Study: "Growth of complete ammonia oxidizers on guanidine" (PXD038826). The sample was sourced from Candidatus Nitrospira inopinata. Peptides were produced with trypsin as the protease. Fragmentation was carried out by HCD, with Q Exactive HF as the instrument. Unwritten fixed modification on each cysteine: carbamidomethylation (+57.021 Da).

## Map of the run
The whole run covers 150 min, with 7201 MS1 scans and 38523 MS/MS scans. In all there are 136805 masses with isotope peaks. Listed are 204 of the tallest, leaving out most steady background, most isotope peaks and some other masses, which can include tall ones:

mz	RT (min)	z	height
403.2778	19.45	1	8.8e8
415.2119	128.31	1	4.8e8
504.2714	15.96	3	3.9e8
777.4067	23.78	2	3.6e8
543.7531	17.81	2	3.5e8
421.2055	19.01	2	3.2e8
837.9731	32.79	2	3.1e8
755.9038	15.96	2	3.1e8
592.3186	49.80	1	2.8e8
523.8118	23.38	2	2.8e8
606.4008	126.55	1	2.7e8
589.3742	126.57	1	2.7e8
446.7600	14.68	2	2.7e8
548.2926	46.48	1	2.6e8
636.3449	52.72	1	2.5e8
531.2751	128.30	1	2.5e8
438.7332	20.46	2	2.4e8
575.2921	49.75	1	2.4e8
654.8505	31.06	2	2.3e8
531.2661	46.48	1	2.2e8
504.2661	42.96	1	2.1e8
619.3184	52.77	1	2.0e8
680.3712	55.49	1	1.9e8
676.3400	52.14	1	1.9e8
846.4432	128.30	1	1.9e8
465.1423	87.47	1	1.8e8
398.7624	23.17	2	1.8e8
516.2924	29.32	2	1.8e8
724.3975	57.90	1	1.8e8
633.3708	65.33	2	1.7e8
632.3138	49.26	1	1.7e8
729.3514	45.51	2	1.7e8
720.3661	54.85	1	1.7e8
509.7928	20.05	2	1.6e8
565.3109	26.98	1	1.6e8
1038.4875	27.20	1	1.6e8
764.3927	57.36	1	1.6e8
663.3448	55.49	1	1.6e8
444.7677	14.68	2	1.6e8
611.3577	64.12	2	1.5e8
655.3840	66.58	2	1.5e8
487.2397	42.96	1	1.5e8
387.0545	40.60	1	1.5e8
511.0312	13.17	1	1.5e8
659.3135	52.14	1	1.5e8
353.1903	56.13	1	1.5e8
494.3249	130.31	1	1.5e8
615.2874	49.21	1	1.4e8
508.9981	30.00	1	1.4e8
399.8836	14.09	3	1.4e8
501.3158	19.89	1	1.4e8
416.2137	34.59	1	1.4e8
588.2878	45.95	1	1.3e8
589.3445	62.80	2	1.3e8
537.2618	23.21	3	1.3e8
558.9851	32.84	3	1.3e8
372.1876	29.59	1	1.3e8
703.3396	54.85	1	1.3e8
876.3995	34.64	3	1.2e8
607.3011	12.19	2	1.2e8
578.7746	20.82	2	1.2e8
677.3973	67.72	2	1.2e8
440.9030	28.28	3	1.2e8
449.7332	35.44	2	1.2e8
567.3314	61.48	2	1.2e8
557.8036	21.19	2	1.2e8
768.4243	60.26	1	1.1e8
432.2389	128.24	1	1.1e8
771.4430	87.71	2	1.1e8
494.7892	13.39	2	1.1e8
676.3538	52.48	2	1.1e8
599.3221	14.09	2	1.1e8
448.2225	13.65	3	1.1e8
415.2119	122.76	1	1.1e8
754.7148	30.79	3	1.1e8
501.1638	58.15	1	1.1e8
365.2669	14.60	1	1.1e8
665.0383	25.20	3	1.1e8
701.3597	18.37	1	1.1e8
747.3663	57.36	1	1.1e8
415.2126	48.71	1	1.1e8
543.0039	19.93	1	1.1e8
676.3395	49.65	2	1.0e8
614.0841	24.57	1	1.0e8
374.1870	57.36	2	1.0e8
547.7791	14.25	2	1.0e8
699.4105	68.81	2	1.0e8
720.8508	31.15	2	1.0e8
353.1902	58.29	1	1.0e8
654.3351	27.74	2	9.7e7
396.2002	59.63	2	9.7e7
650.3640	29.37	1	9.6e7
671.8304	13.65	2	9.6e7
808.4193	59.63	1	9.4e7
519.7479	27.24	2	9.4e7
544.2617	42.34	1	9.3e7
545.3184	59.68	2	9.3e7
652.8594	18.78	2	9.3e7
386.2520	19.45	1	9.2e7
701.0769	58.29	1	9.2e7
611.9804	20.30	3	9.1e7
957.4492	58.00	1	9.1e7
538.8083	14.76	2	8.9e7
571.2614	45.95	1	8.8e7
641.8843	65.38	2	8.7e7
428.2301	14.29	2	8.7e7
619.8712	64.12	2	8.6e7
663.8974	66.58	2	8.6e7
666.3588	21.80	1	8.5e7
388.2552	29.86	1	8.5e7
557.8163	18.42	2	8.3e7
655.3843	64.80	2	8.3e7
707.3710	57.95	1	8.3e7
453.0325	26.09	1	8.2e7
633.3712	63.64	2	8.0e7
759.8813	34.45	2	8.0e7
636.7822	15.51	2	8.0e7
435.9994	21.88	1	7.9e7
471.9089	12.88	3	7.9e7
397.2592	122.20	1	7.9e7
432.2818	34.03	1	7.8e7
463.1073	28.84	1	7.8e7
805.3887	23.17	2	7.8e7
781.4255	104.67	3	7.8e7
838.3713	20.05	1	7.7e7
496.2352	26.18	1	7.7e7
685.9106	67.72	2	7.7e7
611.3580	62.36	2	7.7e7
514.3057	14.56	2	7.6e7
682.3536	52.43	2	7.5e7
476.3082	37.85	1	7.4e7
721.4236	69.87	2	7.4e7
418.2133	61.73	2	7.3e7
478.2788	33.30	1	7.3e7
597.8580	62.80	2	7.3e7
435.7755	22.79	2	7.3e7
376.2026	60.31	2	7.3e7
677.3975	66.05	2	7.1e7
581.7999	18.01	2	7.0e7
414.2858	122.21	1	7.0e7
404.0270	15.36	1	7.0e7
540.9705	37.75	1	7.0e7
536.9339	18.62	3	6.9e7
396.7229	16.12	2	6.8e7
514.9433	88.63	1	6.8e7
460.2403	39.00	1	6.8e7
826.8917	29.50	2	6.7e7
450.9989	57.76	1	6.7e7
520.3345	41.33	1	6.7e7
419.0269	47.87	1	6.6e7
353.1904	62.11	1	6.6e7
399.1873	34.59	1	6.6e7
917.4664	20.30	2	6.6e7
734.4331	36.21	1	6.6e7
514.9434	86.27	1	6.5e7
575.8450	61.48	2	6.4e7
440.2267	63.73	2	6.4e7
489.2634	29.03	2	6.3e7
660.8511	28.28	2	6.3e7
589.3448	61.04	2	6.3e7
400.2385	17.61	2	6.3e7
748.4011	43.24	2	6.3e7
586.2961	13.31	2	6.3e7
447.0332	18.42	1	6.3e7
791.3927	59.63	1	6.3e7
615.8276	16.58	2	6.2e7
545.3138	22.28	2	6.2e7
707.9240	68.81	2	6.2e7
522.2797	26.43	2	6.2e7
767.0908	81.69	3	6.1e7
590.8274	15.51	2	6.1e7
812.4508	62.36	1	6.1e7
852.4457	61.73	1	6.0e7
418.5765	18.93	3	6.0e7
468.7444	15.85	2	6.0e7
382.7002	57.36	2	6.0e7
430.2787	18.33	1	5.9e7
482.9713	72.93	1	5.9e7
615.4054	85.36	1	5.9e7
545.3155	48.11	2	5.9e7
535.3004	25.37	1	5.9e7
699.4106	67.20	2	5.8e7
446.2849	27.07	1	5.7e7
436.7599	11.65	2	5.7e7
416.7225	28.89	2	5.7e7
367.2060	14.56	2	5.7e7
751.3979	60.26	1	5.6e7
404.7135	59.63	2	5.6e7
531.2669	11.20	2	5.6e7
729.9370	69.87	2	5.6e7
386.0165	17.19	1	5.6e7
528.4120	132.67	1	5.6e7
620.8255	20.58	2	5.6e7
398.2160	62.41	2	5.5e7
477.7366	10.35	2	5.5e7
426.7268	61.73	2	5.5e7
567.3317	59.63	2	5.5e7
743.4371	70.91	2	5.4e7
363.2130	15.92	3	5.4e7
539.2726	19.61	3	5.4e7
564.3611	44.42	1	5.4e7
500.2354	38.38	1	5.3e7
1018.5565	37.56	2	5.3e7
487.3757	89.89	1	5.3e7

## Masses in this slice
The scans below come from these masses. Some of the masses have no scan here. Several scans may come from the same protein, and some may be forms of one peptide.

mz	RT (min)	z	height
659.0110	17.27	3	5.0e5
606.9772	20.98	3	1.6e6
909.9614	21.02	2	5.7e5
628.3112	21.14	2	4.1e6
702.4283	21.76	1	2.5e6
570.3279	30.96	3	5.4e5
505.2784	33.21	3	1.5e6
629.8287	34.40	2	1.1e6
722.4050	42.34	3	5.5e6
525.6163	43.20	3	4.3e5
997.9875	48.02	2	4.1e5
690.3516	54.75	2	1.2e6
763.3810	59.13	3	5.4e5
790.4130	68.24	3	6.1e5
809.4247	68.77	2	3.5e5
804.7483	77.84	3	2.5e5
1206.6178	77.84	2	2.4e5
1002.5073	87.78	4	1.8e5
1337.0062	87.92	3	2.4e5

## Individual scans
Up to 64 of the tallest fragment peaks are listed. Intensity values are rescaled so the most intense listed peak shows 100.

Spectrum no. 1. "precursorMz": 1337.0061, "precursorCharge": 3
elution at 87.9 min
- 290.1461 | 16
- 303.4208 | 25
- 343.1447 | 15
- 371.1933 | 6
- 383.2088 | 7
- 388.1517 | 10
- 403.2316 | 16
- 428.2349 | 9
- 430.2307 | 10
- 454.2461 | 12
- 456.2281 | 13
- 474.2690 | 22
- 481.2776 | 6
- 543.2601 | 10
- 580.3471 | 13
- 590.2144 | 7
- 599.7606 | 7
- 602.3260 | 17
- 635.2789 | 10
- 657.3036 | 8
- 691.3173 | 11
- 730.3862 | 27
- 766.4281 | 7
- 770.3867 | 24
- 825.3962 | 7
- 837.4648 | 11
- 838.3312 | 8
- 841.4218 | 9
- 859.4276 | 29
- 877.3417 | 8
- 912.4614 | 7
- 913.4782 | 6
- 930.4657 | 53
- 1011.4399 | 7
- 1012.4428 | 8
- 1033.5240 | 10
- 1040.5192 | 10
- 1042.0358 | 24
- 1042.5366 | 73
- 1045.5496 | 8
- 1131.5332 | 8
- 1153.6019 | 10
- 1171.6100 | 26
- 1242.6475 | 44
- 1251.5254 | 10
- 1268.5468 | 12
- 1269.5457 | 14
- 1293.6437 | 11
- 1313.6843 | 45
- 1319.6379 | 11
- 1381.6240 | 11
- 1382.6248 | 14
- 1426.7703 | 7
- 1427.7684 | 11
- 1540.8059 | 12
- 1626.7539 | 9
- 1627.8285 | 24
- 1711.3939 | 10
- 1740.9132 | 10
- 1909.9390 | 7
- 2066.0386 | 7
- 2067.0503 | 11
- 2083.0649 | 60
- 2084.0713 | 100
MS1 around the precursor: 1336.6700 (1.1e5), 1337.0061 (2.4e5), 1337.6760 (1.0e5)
Rank 1: QFESDFTGVDAAILTSQIPGGMLSNLAAQLAEQQALDR as its M+3 isotope
Certainty: 85%
Explained peaks:
* 290.1461 = y2
* 343.1447 = internal PGGM
* 371.1933 = internal DAAI
* 388.1517 = b3-NH3
* 403.2316 = y3
* 430.2307 = internal LTSQ
* 456.2281 = internal PGGML
* 474.2690 = y4
* 543.2601 = internal PGGMLS
* 590.2144 = b5-NH3
* 602.3260 = y5
* 730.3862 = y6
* 838.3312 = b7-NH3
* 841.4218 = y7-H2O
* 859.4276 = y7
* 912.4614 = y8-H2O
* 930.4657 = y8
* 1011.4399 = b9
* 1012.4428 = b9 M+1
* 1033.5240 = y20-NH3++
* 1042.0358 = y20++
* 1042.5366 = y20++ M+1
* 1153.6019 = y10-H2O
* 1171.6100 = y10
* 1242.6475 = y11
* 1251.5254 = b12-NH3
* 1268.5468 = b12
* 1269.5457 = b12 M+1
* 1313.6843 = y12
* 1381.6240 = b13
* 1382.6248 = b13 M+1
* 1426.7703 = y13
* 1427.7684 = y13 M+1
* 1540.8059 = y14
* 1740.9132 = y16
* 2066.0386 = y20-NH3
* 2067.0503 = y20-NH3 M+1
* 2083.0649 = y20
* 2084.0713 = y20 M+1

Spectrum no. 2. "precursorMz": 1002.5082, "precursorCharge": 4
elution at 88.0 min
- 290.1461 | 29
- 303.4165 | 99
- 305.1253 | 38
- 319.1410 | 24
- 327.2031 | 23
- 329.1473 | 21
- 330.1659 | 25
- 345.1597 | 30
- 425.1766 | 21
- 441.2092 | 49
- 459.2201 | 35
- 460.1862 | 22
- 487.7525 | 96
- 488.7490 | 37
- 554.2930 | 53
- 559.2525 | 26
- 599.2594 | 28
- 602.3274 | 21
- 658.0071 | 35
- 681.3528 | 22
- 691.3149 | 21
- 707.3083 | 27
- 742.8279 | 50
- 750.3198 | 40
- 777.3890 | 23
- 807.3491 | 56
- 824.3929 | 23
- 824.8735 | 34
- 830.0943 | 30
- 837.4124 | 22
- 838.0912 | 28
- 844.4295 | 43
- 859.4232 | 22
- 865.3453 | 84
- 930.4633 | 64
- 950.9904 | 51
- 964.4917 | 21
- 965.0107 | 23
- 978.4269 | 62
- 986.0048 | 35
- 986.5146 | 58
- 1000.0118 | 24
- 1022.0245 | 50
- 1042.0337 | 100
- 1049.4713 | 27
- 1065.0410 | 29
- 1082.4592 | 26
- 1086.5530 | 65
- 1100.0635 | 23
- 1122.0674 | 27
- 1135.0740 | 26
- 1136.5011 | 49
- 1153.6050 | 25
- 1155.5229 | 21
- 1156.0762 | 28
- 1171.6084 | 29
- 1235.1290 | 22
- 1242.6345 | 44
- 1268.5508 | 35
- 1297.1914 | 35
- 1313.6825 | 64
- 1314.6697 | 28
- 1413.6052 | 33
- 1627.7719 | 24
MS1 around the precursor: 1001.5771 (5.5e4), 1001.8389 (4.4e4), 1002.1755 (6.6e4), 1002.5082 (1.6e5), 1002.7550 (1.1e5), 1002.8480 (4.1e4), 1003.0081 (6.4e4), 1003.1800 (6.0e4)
Rank 1: QFESDFTGVDAAILTSQIPGGMLSNLAAQLAEQQALDR as its M+1 isotope
Certainty: 90%
Explained peaks:
* 290.1461 = y2
* 602.3274 = y5
* 859.4232 = y7
* 930.4633 = y8
* 1042.0337 = y20++
* 1153.6050 = y10-H2O
* 1171.6084 = y10
* 1242.6345 = y11
* 1268.5508 = b12
* 1313.6825 = y12

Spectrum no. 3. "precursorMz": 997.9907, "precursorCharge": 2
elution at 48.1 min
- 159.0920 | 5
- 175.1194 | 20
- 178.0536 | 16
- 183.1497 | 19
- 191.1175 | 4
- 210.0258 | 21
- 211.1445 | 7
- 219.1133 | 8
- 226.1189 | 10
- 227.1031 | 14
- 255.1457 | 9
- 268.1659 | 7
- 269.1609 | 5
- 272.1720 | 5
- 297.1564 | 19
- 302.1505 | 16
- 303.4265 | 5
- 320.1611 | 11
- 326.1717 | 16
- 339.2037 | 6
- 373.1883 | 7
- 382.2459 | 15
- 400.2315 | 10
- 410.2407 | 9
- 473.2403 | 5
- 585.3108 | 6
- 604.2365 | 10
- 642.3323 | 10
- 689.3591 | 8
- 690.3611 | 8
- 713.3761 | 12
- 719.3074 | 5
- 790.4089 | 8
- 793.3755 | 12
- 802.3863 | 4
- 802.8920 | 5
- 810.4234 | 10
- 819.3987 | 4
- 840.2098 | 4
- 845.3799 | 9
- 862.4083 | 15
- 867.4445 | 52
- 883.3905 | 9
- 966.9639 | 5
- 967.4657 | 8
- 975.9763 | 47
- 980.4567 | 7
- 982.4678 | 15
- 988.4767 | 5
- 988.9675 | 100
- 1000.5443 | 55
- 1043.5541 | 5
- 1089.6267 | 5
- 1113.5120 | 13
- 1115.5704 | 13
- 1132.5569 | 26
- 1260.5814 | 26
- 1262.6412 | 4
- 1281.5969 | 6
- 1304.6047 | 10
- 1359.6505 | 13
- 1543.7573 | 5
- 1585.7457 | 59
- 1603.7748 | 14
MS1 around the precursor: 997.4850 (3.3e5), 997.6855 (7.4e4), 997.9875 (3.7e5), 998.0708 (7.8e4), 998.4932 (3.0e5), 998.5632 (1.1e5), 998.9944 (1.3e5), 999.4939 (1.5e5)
Rank 1: AGAPIPEVFMDGPAGPAQNR
Certainty: 99%
Explained peaks:
* 175.1194 = y1
* 183.1497 = internal PI-CO
* 211.1445 = internal PI
* 226.1189 = internal GAP
* 227.1031 = internal PE
* 269.1609 = a4
* 297.1564 = b4
* 326.1717 = internal PEV
* 339.2037 = internal GAPI
* 382.2459 = a5
* 410.2407 = b5
* 473.2403 = internal PEVF
* 585.3108 = y5
* 642.3323 = y6
* 713.3761 = y7
* 719.3074 = internal PEVFMD
* 793.3755 = y15++
* 810.4234 = y8
* 867.4445 = y9
* 982.4678 = y10
* 1113.5120 = y11
* 1260.5814 = y12
* 1359.6505 = y13
* 1585.7457 = y15

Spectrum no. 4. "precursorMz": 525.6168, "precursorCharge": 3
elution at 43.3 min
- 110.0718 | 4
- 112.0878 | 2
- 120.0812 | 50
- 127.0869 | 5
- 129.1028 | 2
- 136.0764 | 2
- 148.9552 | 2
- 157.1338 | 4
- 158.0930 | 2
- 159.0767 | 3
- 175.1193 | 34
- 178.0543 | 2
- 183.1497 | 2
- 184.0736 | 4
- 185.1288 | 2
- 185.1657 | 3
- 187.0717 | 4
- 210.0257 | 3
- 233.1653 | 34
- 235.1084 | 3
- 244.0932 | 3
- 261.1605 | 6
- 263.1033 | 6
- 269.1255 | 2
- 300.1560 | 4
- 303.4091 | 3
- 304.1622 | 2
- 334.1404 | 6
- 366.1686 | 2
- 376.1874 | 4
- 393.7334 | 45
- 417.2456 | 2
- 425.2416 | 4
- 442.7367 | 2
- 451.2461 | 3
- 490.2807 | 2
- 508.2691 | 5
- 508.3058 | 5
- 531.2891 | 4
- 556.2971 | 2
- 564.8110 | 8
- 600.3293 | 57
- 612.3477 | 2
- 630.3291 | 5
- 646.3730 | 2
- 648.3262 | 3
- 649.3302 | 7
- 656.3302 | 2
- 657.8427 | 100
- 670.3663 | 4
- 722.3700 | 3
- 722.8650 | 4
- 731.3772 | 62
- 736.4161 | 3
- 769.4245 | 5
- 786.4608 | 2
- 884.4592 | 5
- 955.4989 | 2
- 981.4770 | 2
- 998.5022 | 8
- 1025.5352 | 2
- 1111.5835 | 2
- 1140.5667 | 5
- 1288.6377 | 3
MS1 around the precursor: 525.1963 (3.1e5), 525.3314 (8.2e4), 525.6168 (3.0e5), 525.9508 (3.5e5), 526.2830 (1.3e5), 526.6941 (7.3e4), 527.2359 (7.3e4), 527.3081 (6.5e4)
Rank 1: IFDALNDVRNLER
Certainty: 99%
Explained peaks:
* 112.0878 = Imm-R-NH3
* 120.0812 = Imm-F
* 157.1338 = internal AL-CO
* 158.0930 = y1-NH3
* 159.0767 = internal DA-CO
* 175.1193 = y1
* 185.1288 = internal AL
* 187.0717 = internal DA
* 233.1653 = a2
* 235.1084 = internal FD-CO
* 261.1605 = b2
* 263.1033 = internal FD
* 300.1560 = internal DAL
* 304.1622 = y2
* 334.1404 = internal FDA
* 376.1874 = b3
* 393.7334 = y6++
* 417.2456 = y3
* 442.7367 = y7-NH3++
* 451.2461 = y7++
* 508.2691 = y8++
* 531.2891 = y4
* 556.2971 = y9-NH3++
* 564.8110 = y9++
* 600.3293 = y10++
* 649.3302 = y11-NH3++
* 657.8427 = y11++
* 670.3663 = y5-NH3
* 722.3700 = y12-H2O++
* 722.8650 = y12-NH3++
* 731.3772 = y12++
* 786.4608 = y6
* 884.4592 = y7-NH3
* 998.5022 = y8-NH3
* 1111.5835 = y9-NH3

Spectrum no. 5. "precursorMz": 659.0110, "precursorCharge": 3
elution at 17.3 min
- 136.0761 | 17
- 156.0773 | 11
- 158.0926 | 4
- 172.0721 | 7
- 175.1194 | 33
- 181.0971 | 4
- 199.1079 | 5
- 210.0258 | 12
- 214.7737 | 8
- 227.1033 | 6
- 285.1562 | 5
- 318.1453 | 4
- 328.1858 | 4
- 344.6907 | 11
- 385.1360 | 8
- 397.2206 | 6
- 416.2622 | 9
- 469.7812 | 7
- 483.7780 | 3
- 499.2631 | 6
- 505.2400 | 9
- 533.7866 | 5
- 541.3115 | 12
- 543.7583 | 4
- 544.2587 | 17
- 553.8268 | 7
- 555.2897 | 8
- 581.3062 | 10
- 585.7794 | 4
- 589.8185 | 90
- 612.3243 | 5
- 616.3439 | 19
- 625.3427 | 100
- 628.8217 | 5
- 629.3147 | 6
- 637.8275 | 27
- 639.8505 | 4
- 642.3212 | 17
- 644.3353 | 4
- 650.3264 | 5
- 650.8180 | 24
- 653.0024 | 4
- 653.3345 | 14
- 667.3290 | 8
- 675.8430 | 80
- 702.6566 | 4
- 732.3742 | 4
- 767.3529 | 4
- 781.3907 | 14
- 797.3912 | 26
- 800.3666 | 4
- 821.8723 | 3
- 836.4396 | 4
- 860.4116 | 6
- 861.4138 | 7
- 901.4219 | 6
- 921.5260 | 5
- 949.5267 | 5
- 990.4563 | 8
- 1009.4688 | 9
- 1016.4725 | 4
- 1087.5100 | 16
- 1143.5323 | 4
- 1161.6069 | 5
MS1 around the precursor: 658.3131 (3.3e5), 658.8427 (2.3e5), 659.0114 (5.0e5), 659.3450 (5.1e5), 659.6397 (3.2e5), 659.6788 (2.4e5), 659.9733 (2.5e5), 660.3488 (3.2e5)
Rank 1: RVNERPTLPN(+0.98)GDPNPAAR
Certainty: 90%
Explained peaks:
* 158.0926 = y1-NH3
* 175.1194 = y1
* 181.0971 = internal PT-H2O
* 199.1079 = internal PT
* 328.1858 = b5++
* 385.1360 = internal PN(+0.98)GD
* 397.2206 = y4-NH3
* 483.7780 = b8++
* 499.2631 = b4
* 505.2400 = y10++
* 581.3062 = b10-NH3++
* 589.8185 = b10++
* 625.3427 = y6
* 653.0024 = parent-H2O+++
* 653.3345 = parent-NH3+++
* 667.3290 = b12-NH3++
* 675.8430 = b12++
* 781.3907 = b14++
* 797.3912 = y8
* 836.4396 = b7-NH3
* 949.5267 = b8-NH3
* 1009.4688 = y10
* 1161.6069 = b10-NH3

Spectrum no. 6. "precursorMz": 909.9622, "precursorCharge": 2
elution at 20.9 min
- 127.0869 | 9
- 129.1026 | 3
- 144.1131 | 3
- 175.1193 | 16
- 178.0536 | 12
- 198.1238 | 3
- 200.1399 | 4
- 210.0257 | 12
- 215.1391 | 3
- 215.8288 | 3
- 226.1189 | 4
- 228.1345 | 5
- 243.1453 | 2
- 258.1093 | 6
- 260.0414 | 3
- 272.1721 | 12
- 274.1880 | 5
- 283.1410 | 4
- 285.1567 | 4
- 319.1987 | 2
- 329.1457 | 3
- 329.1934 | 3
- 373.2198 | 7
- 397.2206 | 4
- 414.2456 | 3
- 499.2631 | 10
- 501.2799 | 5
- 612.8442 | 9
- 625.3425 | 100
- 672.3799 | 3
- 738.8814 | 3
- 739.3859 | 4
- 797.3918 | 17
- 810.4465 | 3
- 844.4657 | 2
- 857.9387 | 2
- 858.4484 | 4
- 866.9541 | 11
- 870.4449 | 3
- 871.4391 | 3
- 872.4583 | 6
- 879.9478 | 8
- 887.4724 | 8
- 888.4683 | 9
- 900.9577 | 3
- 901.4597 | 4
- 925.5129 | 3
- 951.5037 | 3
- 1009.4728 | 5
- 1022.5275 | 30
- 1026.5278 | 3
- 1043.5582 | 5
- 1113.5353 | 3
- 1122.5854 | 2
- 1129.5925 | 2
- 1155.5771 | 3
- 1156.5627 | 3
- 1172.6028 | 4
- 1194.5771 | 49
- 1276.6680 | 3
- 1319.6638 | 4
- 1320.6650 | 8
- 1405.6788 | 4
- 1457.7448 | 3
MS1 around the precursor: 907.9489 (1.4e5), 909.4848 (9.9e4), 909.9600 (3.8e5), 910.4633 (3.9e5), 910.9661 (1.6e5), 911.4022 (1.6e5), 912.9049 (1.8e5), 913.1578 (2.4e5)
Relative to scan 5, this peptide measures about 156.10 Da lighter. Shared peaks include that scan's y1, y6, y8 and y10.
Rank 1: VNERPTLPN(+0.98)GDPNPAAR
Certainty: 90%
Explained peaks:
* 175.1193 = y1
* 215.1391 = internal TL
* 283.1410 = internal NPA
* 397.2206 = y4-NH3
* 414.2456 = y4
* 499.2631 = b4
* 625.3425 = y6
* 738.8814 = y14++
* 739.3859 = y14++ M+1
* 797.3918 = y8
* 810.4465 = b7
* 900.9577 = parent-H2O++
* 901.4597 = parent-H2O++ M+1
* 1009.4728 = y10
* 1022.5275 = b9
* 1194.5771 = b11
* 1320.6650 = y13
* 1405.6788 = b13

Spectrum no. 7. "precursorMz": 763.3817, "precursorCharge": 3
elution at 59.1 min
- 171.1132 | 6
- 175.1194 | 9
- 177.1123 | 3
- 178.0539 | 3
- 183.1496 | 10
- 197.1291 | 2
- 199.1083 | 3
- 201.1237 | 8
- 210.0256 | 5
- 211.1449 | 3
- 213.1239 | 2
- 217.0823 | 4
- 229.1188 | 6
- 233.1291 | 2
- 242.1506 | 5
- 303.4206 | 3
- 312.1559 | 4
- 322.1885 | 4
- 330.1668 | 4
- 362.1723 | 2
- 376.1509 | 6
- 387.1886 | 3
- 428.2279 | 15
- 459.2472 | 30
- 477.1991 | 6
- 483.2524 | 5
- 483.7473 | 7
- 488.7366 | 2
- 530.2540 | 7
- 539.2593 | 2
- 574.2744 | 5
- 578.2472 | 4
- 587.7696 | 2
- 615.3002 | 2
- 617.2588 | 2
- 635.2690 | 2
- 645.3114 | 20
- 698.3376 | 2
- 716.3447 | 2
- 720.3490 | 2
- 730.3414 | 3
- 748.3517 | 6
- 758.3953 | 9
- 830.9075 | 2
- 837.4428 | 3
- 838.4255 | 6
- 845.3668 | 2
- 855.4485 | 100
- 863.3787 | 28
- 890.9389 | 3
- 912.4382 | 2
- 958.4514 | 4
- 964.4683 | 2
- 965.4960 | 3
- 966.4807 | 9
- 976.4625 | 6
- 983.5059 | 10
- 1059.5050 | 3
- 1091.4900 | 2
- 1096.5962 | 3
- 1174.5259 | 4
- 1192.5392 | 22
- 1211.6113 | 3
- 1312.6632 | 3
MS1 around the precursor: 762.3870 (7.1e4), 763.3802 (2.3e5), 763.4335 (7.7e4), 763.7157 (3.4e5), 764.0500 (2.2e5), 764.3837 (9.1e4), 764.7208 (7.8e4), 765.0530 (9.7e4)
Rank 1: TPYDTGLDLTDLQPIADHFR
Certainty: 95%
Explained peaks:
* 171.1132 = a2
* 175.1194 = y1
* 183.1496 = internal PI-CO
* 199.1083 = b2
* 201.1237 = internal LD-CO
* 211.1449 = internal PI
* 217.0823 = internal DT
* 229.1188 = internal LD
* 242.1506 = internal LQ
* 312.1559 = internal DLT-H2O
* 322.1885 = y2
* 330.1668 = internal DLT
* 362.1723 = b3
* 376.1509 = internal PYD
* 387.1886 = internal DTGL
* 428.2279 = y7++
* 459.2472 = y3
* 477.1991 = b4
* 483.2524 = y8-H2O++
* 483.7473 = y8-NH3++
* 574.2744 = y4
* 578.2472 = b5
* 617.2588 = b6-H2O
* 635.2690 = b6
* 645.3114 = y5
* 730.3414 = b7-H2O
* 748.3517 = b7
* 758.3953 = y6
* 837.4428 = y7-H2O
* 838.4255 = y7-NH3
* 845.3668 = b8-H2O
* 855.4485 = y7
* 863.3787 = b8
* 958.4514 = b9-H2O
* 965.4960 = y8-H2O
* 966.4807 = y8-NH3
* 976.4625 = b9
* 983.5059 = y8
* 1059.5050 = b10-H2O
* 1096.5962 = y9
* 1174.5259 = b11-H2O
* 1192.5392 = b11
* 1211.6113 = y10
* 1312.6632 = y11

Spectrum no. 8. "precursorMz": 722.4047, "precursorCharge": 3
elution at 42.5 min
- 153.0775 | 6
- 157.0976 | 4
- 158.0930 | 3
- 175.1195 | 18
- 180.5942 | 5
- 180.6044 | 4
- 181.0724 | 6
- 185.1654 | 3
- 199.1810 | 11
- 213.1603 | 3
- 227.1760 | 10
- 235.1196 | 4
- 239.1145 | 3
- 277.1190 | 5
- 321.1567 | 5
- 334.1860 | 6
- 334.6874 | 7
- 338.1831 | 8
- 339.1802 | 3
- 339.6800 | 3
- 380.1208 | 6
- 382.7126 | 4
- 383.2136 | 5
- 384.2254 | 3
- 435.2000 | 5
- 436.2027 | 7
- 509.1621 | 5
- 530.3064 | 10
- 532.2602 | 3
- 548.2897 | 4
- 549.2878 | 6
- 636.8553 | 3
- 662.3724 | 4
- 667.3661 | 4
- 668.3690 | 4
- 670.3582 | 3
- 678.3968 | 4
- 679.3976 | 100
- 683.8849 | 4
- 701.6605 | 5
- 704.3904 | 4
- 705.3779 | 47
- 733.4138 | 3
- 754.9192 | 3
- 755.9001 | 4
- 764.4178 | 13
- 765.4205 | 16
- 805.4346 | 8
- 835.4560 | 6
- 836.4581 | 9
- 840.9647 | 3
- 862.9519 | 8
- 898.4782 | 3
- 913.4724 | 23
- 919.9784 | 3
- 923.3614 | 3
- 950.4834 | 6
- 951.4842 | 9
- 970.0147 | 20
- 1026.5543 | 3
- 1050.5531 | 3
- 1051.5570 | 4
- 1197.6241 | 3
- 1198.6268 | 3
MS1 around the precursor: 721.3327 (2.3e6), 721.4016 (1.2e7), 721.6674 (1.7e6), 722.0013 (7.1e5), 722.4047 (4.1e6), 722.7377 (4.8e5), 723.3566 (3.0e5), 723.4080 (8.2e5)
Rank 1: LLITDVALRDGHQCLLATR
Certainty: 90%
Explained peaks:
* 158.0930 = y1-NH3
* 175.1195 = y1
* 199.1810 = a2
* 227.1760 = b2
* 755.9001 = y13++
* 805.4346 = y14++
* 862.9519 = y15++
* 913.4724 = y16++
* 970.0147 = y17++
* 1026.5543 = y18++

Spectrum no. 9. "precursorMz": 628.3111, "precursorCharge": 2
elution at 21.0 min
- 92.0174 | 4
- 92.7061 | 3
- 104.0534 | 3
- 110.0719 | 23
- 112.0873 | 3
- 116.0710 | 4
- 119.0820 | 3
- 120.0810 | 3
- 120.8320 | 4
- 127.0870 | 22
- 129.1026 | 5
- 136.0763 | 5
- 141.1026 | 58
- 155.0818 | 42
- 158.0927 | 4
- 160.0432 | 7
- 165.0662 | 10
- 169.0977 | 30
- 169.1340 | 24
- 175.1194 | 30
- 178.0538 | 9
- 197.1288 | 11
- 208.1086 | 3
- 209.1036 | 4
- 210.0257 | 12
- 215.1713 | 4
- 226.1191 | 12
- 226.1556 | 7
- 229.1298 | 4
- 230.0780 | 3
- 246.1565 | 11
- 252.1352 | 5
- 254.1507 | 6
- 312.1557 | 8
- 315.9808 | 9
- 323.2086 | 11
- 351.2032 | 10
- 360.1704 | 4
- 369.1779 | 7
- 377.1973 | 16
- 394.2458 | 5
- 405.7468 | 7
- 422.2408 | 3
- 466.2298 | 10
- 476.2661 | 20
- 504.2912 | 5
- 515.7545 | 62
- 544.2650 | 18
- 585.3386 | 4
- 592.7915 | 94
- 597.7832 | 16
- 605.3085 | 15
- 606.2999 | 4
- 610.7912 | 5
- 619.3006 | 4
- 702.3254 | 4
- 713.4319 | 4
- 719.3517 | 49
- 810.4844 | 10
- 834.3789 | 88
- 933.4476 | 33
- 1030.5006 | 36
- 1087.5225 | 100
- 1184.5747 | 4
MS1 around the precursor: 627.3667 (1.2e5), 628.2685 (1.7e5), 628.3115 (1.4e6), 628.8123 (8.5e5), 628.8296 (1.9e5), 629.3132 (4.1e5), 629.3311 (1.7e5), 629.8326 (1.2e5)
Rank 1: APGPVDNEVMAR
Certainty: 99%
Explained peaks:
* 104.0534 = Imm-M
* 112.0873 = Imm-R-NH3
* 127.0870 = internal PG-CO
* 141.1026 = a2
* 155.0818 = internal PG
* 158.0927 = y1-NH3
* 169.0977 = b2
* 169.1340 = internal PV-CO
* 175.1194 = y1
* 197.1288 = internal PV
* 208.1086 = b3-H2O
* 226.1191 = b3
* 229.1298 = y2-NH3
* 230.0780 = internal DN
* 246.1565 = y2
* 252.1352 = internal PGP
* 254.1507 = internal GPV
* 312.1557 = internal PVD
* 351.2032 = internal PGPV
* 360.1704 = y3-NH3
* 369.1779 = internal GPVD
* 377.1973 = y3
* 394.2458 = a5
* 422.2408 = b5
* 466.2298 = internal PGPVD
* 476.2661 = y4
* 515.7545 = y9++
* 544.2650 = y10++
* 592.7915 = y11++
* 605.3085 = y5
* 619.3006 = parent-H2O++
* 702.3254 = y6-NH3
* 719.3517 = y6
* 834.3789 = y7
* 933.4476 = y8
* 1030.5006 = y9
* 1087.5225 = y10
* 1184.5747 = y11

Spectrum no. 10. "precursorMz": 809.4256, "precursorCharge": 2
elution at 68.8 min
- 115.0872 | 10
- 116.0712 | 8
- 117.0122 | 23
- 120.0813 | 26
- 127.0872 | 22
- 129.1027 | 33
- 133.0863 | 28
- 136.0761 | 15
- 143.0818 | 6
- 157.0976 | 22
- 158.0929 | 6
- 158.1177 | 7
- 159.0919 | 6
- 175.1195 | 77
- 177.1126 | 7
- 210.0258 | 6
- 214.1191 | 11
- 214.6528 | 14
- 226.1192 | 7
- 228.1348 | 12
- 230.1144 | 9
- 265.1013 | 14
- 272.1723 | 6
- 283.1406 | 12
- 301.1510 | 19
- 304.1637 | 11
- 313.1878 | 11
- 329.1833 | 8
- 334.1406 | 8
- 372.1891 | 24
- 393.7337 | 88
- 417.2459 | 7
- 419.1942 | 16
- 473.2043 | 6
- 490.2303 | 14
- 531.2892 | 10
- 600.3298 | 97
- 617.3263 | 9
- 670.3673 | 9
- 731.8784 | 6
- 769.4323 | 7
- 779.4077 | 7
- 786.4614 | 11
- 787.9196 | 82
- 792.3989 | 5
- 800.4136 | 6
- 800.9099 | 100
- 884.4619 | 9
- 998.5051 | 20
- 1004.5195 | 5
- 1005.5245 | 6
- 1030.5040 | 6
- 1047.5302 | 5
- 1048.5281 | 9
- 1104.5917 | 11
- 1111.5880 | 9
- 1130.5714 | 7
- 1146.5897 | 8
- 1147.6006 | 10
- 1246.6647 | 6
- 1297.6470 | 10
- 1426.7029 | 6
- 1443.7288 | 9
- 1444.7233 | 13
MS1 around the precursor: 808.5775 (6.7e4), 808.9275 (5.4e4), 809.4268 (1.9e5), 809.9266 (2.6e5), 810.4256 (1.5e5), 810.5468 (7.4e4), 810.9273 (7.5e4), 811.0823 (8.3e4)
Relative to scan 4, the neutral mass is about 43.01 Da heavier. The peaks in common include that scan's y1, y3, y4, y6, y6++ and y10++. Shifted by that mass: that scan's b2 to 304.1637, b3 to 419.1942.
Rank 1: (+43.01)-IFDALNDVRNLER
Certainty: 90%
Explained peaks:
* 120.0813 = Imm-F
* 129.1027 = a1
* 157.0976 = b1
* 158.0929 = y1-NH3
* 175.1195 = y1
* 228.1348 = internal LN
* 304.1637 = b2
* 334.1406 = internal FDA
* 393.7337 = y6++
* 417.2459 = y3
* 419.1942 = b3
* 490.2303 = b4
* 531.2892 = y4
* 600.3298 = y10++
* 670.3673 = y5-NH3
* 769.4323 = y6-NH3
* 786.4614 = y6
* 800.4136 = parent-H2O++
* 800.9099 = parent-NH3++
* 884.4619 = y7-NH3
* 998.5051 = y8-NH3
* 1111.5880 = y9-NH3
* 1297.6470 = b11-NH3
* 1426.7029 = b12-NH3
* 1443.7288 = b12
* 1444.7233 = y12-NH3

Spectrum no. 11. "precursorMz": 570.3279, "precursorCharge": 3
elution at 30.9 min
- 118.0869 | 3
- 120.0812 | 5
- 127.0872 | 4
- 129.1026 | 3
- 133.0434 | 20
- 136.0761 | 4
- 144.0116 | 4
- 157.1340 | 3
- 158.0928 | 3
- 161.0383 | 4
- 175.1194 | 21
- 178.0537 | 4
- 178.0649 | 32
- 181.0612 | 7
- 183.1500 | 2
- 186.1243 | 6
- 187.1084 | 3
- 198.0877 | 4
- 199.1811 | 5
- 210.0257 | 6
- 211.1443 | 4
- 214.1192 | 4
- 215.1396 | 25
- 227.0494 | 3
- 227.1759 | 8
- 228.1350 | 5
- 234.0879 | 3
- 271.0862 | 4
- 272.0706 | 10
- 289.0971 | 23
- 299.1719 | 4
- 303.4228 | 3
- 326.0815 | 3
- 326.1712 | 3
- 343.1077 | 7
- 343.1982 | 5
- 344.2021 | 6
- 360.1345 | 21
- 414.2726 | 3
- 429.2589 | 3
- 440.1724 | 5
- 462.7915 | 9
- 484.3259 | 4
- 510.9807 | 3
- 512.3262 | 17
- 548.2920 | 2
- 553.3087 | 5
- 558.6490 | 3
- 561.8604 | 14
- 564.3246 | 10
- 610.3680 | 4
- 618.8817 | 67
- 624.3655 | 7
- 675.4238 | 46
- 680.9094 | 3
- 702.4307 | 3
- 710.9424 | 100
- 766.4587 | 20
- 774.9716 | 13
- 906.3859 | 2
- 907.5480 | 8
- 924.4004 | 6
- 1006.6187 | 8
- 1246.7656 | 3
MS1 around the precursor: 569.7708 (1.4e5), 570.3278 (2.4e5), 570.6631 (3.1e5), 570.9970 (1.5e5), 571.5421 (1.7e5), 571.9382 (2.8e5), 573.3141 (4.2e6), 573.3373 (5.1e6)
Rank 1: CQAINVVGRPNIIVR
Certainty: 99%
Explained peaks:
* 133.0434 = a1
* 158.0928 = y1-NH3
* 175.1194 = y1
* 186.1243 = internal NV-CO
* 199.1811 = internal II-CO
* 214.1192 = internal NV
* 227.1759 = internal II
* 228.1350 = internal IN
* 271.0862 = b2-H2O
* 272.0706 = b2-NH3
* 289.0971 = b2
* 299.1719 = internal AIN
* 343.1077 = b3-NH3
* 360.1345 = b3
* 462.7915 = y8++
* 512.3262 = y9++
* 548.2920 = b10++
* 561.8604 = y10++
* 564.3246 = parent-H2O+++
* 610.3680 = y11-NH3++
* 618.8817 = y11++
* 675.4238 = y12++
* 702.4307 = y13-NH3++
* 710.9424 = y13++
* 766.4587 = y14-NH3++
* 774.9716 = y14++
* 907.5480 = y8-NH3
* 1006.6187 = y9-NH3

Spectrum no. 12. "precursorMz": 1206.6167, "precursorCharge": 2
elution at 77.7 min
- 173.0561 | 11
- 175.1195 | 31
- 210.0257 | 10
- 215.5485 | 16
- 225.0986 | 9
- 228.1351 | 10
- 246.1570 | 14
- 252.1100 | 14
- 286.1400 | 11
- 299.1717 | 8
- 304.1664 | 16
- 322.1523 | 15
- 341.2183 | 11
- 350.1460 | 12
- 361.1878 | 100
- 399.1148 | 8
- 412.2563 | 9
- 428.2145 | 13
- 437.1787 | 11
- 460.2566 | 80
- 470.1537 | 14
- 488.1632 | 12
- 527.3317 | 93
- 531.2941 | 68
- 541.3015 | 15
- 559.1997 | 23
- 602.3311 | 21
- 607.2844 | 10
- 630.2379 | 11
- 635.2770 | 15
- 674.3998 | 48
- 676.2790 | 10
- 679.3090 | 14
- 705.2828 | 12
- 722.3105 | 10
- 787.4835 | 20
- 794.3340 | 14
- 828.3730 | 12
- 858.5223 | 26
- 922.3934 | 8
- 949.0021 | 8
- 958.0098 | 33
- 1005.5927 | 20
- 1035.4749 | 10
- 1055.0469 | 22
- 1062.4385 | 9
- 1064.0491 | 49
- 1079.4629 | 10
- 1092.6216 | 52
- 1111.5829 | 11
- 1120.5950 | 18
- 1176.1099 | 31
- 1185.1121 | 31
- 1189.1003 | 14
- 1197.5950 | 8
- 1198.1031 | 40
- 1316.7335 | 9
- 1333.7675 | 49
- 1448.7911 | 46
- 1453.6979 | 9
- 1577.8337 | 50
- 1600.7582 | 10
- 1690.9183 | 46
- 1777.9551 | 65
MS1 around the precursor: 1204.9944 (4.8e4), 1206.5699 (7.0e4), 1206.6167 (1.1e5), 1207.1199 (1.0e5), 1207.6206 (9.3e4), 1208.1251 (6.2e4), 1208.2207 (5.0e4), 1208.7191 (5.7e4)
Rank 1: (+43.01)-ELPDHSLEDQLSFALFPAIAR
Certainty: 85%
Explained peaks:
* 173.0561 = b1
* 175.1195 = y1
* 225.0986 = internal HS
* 246.1570 = y2
* 286.1400 = b2
* 350.1460 = internal PDH
* 437.1787 = internal PDHS
* 527.3317 = y5
* 607.2844 = a5
* 635.2770 = b5
* 674.3998 = y6
* 679.3090 = internal PDHSLE
* 722.3105 = b6
* 787.4835 = y7
* 858.5223 = y8
* 949.0021 = y17-H2O++
* 958.0098 = y17++
* 1005.5927 = y9
* 1055.0469 = y19-H2O++
* 1064.0491 = y19++
* 1079.4629 = b9
* 1092.6216 = y10
* 1111.5829 = y20-H2O++
* 1120.5950 = y20++
* 1198.1031 = parent-NH3++
* 1316.7335 = y12-NH3
* 1333.7675 = y12
* 1448.7911 = y13
* 1577.8337 = y14
* 1690.9183 = y15
* 1777.9551 = y16

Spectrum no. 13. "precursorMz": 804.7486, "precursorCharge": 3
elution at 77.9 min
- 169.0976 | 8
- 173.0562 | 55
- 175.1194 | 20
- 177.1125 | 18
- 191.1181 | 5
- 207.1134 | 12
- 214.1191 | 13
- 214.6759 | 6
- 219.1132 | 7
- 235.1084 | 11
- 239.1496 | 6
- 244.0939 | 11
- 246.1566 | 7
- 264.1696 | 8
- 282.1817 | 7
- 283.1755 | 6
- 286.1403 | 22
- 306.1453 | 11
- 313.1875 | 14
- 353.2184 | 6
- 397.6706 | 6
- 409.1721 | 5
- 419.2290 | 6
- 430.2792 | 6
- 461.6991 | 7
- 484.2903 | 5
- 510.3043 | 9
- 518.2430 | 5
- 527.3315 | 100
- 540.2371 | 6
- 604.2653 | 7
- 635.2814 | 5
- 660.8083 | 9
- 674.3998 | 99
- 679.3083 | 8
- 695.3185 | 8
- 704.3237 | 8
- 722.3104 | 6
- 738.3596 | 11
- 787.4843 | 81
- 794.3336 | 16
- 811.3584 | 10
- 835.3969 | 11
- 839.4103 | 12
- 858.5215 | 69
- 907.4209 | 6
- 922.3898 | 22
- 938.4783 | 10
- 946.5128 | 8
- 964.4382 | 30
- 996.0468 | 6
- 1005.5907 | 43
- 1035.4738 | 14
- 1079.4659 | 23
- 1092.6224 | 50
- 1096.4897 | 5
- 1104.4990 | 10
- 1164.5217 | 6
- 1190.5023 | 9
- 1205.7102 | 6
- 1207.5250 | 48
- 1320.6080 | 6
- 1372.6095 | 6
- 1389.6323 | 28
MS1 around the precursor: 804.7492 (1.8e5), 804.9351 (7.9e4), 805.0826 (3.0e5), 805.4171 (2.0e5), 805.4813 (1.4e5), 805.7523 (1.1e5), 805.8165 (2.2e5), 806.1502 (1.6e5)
The same neutral mass as scan 12, in a different charge state and at about the same time. The peaks in common include scan 12's y1, y2, y5, y6, y7, y8, y9 and y10.
Rank 1: (+43.01)-ELPDHSLEDQLSFALFPAIAR
Certainty: 75%
Explained peaks:
* 169.0976 = internal PA
* 173.0562 = b1
* 175.1194 = y1
* 191.1181 = internal FA-CO
* 207.1134 = internal SF-CO
* 219.1132 = internal FA
* 235.1084 = internal SF
* 244.0939 = internal DQ
* 246.1566 = y2
* 264.1696 = y5++
* 282.1817 = internal PAI
* 286.1403 = b2
* 306.1453 = internal SFA
* 353.2184 = internal PAIA
* 419.2290 = internal LSFA
* 430.2792 = y4
* 510.3043 = y5-NH3
* 527.3315 = y5
* 540.2371 = b9++
* 604.2653 = b10++
* 635.2814 = b5
* 660.8083 = b11++
* 674.3998 = y6
* 679.3083 = internal PDHSLE
* 695.3185 = b12-H2O++
* 704.3237 = b12++
* 722.3104 = b6
* 787.4843 = y7
* 835.3969 = b7
* 858.5215 = y8
* 964.4382 = b8
* 1005.5907 = y9
* 1079.4659 = b9
* 1092.6224 = y10
* 1190.5023 = b10-NH3
* 1205.7102 = y11
* 1207.5250 = b10
* 1320.6080 = b11
* 1389.6323 = b12-H2O

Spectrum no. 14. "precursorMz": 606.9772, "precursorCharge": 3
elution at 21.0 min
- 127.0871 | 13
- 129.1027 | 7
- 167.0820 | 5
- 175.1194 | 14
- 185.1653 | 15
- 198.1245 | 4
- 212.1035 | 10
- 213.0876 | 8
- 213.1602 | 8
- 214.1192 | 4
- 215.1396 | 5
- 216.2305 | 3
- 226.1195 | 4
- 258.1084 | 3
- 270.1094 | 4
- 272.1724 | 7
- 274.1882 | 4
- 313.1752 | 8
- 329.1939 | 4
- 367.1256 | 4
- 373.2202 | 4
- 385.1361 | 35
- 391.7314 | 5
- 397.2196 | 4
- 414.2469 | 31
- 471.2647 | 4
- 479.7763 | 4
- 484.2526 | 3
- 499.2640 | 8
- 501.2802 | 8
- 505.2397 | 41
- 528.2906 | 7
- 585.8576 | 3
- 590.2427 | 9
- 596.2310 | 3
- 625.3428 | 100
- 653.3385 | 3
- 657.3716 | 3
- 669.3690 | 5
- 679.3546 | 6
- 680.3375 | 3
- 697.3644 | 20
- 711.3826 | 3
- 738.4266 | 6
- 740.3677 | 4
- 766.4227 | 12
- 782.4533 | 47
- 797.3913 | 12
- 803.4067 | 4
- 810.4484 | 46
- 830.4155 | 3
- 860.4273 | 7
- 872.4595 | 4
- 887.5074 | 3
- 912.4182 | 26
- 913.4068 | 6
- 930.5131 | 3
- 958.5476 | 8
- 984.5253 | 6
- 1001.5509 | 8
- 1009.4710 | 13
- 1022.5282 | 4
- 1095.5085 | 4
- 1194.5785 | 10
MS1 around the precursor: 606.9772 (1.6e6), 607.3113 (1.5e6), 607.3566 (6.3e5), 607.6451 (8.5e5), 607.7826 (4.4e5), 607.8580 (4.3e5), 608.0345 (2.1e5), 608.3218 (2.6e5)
The same neutral mass as scan 6, at another charge and at about the same time. Shared peaks include scan 6's b7, b9, b11, y1, y4, y6, y8 and y10.
Rank 1: VNERPTLPN(+0.98)GDPNPAAR
Certainty: 99%
Explained peaks:
* 175.1194 = y1
* 212.1035 = internal PN
* 213.0876 = internal PN(+0.98)
* 214.1192 = b2
* 215.1396 = internal TL
* 270.1094 = internal PN(+0.98)G
* 313.1752 = y6++
* 385.1361 = internal PN(+0.98)GD
* 397.2196 = y4-NH3
* 414.2469 = y4
* 471.2647 = a4
* 484.2526 = internal ERPT
* 499.2640 = b4
* 505.2397 = y10++
* 528.2906 = y5
* 596.2310 = internal PN(+0.98)GDPN
* 625.3428 = y6
* 669.3690 = a6
* 679.3546 = b6-H2O
* 680.3375 = b6-NH3
* 697.3644 = b6
* 740.3677 = y7
* 782.4533 = a7
* 797.3913 = y8
* 803.4067 = y15++
* 810.4484 = b7
* 860.4273 = y16++
* 912.4182 = y9
* 1009.4710 = y10
* 1022.5282 = b9
* 1194.5785 = b11

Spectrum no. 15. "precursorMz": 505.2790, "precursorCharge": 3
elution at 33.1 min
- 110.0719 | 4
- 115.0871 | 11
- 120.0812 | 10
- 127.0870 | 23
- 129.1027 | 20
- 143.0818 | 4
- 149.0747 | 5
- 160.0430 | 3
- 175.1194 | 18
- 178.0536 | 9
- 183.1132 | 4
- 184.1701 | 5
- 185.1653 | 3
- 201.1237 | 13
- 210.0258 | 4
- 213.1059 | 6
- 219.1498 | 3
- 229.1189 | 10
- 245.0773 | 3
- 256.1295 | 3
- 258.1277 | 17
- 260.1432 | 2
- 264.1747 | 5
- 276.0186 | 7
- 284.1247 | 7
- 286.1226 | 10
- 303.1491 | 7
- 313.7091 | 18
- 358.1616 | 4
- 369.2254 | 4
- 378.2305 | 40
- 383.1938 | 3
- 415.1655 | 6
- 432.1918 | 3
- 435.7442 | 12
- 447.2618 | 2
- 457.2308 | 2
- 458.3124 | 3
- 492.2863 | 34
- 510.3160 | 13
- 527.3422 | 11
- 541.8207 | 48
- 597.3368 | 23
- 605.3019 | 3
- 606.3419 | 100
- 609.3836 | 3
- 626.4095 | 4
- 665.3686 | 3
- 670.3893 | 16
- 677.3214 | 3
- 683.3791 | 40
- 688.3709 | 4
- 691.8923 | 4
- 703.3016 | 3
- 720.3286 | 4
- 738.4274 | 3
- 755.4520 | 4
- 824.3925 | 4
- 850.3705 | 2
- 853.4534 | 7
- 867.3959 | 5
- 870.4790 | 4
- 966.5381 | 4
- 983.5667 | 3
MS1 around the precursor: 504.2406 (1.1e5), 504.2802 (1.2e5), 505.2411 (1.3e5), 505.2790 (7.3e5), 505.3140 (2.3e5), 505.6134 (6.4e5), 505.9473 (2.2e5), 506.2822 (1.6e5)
Rank 1: MK(+43.01)EVLDEVPRVR
Certainty: 65%
Competing matches: (+43.01)-MKEVLDEVPRVR - 25%
Explained peaks (top candidate):
* 175.1194 = y1
* 201.1237 = internal EV-CO
* 229.1189 = internal EV
* 245.0773 = internal DE
* 264.1747 = y4++
* 286.1226 = b2-NH3
* 303.1491 = b2
* 313.7091 = y5++
* 358.1616 = internal LDE
* 369.2254 = y6-H2O++
* 378.2305 = y6++
* 415.1655 = b3-NH3
* 432.1918 = b3
* 435.7442 = y7++
* 457.2308 = internal EVLD
* 492.2863 = y8++
* 510.3160 = y4-NH3
* 527.3422 = y4
* 541.8207 = y9++
* 597.3368 = y10-H2O++
* 606.3419 = y10++
* 609.3836 = y5-NH3
* 626.4095 = y5
* 683.3791 = y11-NH3++
* 691.8923 = y11++
* 738.4274 = y6-NH3
* 755.4520 = y6
* 853.4534 = y7-NH3
* 870.4790 = y7
* 966.5381 = y8-NH3
* 983.5667 = y8

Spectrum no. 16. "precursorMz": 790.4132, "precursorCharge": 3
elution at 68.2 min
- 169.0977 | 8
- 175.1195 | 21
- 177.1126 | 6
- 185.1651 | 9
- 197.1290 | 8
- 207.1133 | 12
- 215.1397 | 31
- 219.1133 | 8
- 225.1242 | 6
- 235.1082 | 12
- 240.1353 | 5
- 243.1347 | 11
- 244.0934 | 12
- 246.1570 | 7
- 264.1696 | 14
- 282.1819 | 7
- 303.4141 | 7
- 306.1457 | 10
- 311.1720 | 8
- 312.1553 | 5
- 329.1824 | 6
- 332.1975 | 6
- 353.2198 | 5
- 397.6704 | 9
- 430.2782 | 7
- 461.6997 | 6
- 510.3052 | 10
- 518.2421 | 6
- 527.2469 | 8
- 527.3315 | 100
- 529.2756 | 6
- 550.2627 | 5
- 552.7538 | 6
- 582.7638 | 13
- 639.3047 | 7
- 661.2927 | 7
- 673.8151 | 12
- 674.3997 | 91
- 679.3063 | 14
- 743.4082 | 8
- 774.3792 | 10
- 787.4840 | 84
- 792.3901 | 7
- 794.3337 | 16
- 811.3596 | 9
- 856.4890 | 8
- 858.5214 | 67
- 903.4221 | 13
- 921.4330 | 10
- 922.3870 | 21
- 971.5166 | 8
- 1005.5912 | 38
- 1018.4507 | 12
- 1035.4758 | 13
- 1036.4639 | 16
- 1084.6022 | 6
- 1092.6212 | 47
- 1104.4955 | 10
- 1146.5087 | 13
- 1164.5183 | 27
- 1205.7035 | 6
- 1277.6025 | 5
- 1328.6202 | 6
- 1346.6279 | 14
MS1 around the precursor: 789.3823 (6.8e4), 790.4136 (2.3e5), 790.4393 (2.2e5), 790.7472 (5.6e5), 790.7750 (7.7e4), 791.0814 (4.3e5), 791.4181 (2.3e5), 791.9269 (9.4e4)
Compared with scan 12, the neutral mass is about 43.00 Da lighter. Recurring here: scan 12's y1, y2, y5, y6, y7, y8, y9 and y10. Moved by the same mass: that scan's b2 to 243.1347, b6 to 679.3063, b9 to 1036.4639.
Rank 1: ELPDHSLEDQLSFALFPAIAR
Certainty: 99%
Explained peaks:
* 169.0977 = internal PA
* 175.1195 = y1
* 207.1133 = internal SF-CO
* 215.1397 = a2
* 219.1133 = internal FA
* 225.1242 = b2-H2O
* 235.1082 = internal SF
* 243.1347 = b2
* 244.0934 = internal DQ
* 246.1570 = y2
* 264.1696 = y5++
* 282.1819 = internal PAI
* 306.1457 = internal SFA
* 311.1720 = internal QLS-H2O
* 329.1824 = internal QLS
* 332.1975 = internal FAL
* 353.2198 = internal PAIA
* 430.2782 = y4
* 510.3052 = y5-NH3
* 527.3315 = y5
* 550.2627 = internal PDHSL
* 582.7638 = b10++
* 639.3047 = b11++
* 661.2927 = b6-H2O
* 673.8151 = b12-H2O++
* 674.3997 = y6
* 679.3063 = b6
* 774.3792 = b7-H2O
* 787.4840 = y7
* 792.3901 = b7
* 858.5214 = y8
* 903.4221 = b8-H2O
* 921.4330 = b8
* 1005.5912 = y9
* 1018.4507 = b9-H2O
* 1036.4639 = b9
* 1092.6212 = y10
* 1146.5087 = b10-H2O
* 1164.5183 = b10
* 1205.7035 = y11
* 1277.6025 = b11
* 1346.6279 = b12-H2O

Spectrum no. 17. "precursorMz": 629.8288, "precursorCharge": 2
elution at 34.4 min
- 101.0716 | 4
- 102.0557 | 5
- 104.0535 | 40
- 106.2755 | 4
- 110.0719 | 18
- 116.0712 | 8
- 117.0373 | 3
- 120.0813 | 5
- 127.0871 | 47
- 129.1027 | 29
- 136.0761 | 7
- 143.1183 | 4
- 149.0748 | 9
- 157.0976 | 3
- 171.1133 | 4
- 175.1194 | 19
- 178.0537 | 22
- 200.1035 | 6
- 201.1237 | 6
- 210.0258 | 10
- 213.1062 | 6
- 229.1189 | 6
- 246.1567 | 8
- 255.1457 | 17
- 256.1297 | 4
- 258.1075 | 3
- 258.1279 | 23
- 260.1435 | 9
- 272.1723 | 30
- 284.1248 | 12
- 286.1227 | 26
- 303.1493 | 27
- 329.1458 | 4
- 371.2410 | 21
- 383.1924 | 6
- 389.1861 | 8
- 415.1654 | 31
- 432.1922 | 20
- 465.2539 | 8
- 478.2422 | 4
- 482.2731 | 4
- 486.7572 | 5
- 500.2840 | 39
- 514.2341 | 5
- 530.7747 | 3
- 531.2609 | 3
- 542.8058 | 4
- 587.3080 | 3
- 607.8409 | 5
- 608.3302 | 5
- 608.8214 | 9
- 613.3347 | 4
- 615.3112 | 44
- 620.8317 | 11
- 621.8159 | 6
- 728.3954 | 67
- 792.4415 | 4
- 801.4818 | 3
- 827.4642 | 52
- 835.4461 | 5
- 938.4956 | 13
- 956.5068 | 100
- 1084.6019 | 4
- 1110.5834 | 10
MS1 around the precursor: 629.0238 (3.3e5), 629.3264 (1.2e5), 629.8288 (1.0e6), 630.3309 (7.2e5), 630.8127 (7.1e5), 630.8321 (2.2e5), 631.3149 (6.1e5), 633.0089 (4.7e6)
Rank 1: (+43.01)-MKEVLDEVPR
Certainty: 75%
Competing matches: MK(+43.01)EVLDEVPR - 10%
Explained peaks (top candidate):
* 102.0557 = Imm-E
* 104.0535 = Imm-M
* 175.1194 = y1
* 201.1237 = internal EV-CO
* 229.1189 = internal EV
* 255.1457 = y2-NH3
* 272.1723 = y2
* 286.1227 = b2-NH3
* 303.1493 = b2
* 371.2410 = y3
* 415.1654 = b3-NH3
* 432.1922 = b3
* 482.2731 = y4-H2O
* 500.2840 = y4
* 514.2341 = b4-NH3
* 531.2609 = b4
* 542.8058 = y9++
* 615.3112 = y5
* 728.3954 = y6
* 827.4642 = y7
* 938.4956 = y8-H2O
* 956.5068 = y8
* 1084.6019 = y9

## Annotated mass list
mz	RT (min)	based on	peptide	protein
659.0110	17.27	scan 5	RVNERPTLPN(+0.98)GDPNPAAR	PBP domain-containing protein (A0A0S4KYC1)
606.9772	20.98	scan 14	VNERPTLPN(+0.98)GDPNPAAR	PBP domain-containing protein (A0A0S4KYC1)
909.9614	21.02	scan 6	VNERPTLPN(+0.98)GDPNPAAR	PBP domain-containing protein (A0A0S4KYC1)
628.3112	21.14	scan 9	APGPVDNEVMAR	pycB
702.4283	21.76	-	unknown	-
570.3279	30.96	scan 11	CQAINVVGRPNIIVR	PBP domain-containing protein (A0A0S4KYC1)
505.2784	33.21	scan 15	MK(+43.01)EVLDEVPRVR (site uncertain)	pycB
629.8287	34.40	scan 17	(+43.01)-MKEVLDEVPR (site uncertain)	pycB
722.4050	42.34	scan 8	LLITDVALRDGHQCLLATR	pycB
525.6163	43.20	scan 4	IFDALNDVRNLER	pycB
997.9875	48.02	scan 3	AGAPIPEVFMDGPAGPAQNR	PBP domain-containing protein (A0A0S4KYC1)
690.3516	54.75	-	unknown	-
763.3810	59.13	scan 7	TPYDTGLDLTDLQPIADHFR	pycB
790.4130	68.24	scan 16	ELPDHSLEDQLSFALFPAIAR	pycB
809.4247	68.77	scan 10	(+43.01)-IFDALNDVRNLER	pycB
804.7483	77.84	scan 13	(+43.01)-ELPDHSLEDQLSFALFPAIAR (uncertain)	pycB, if the peptide is right
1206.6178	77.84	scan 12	(+43.01)-ELPDHSLEDQLSFALFPAIAR	pycB
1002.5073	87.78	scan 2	QFESDFTGVDAAILTSQIPGGMLSNLAAQLAEQQALDR as its M+1 isotope	pycB
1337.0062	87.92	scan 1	QFESDFTGVDAAILTSQIPGGMLSNLAAQLAEQQALDR as its M+3 isotope	pycB

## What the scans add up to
- Scans 1, 2, 4, 7, 8, 9, 10, 12, 15, 16 and 17: 8 peptides of Pyruvate carboxylase, subunit B (pycB, A0A0S4KV09, Candidatus Nitrospira). These scans cover residues 45-63, 156-168, 293-312, 320-369, 417-428 and 454-474 of its 649 residues. Scan 13 may belong here too.
- Scans 3, 5, 6, 11 and 14: 4 peptides of PBP domain-containing protein (NITINOP_1683, A0A0S4KYC1, Candidatus Nitrospira). These scans cover residues 62-81, 92-106 and 118-135 of its 532 residues.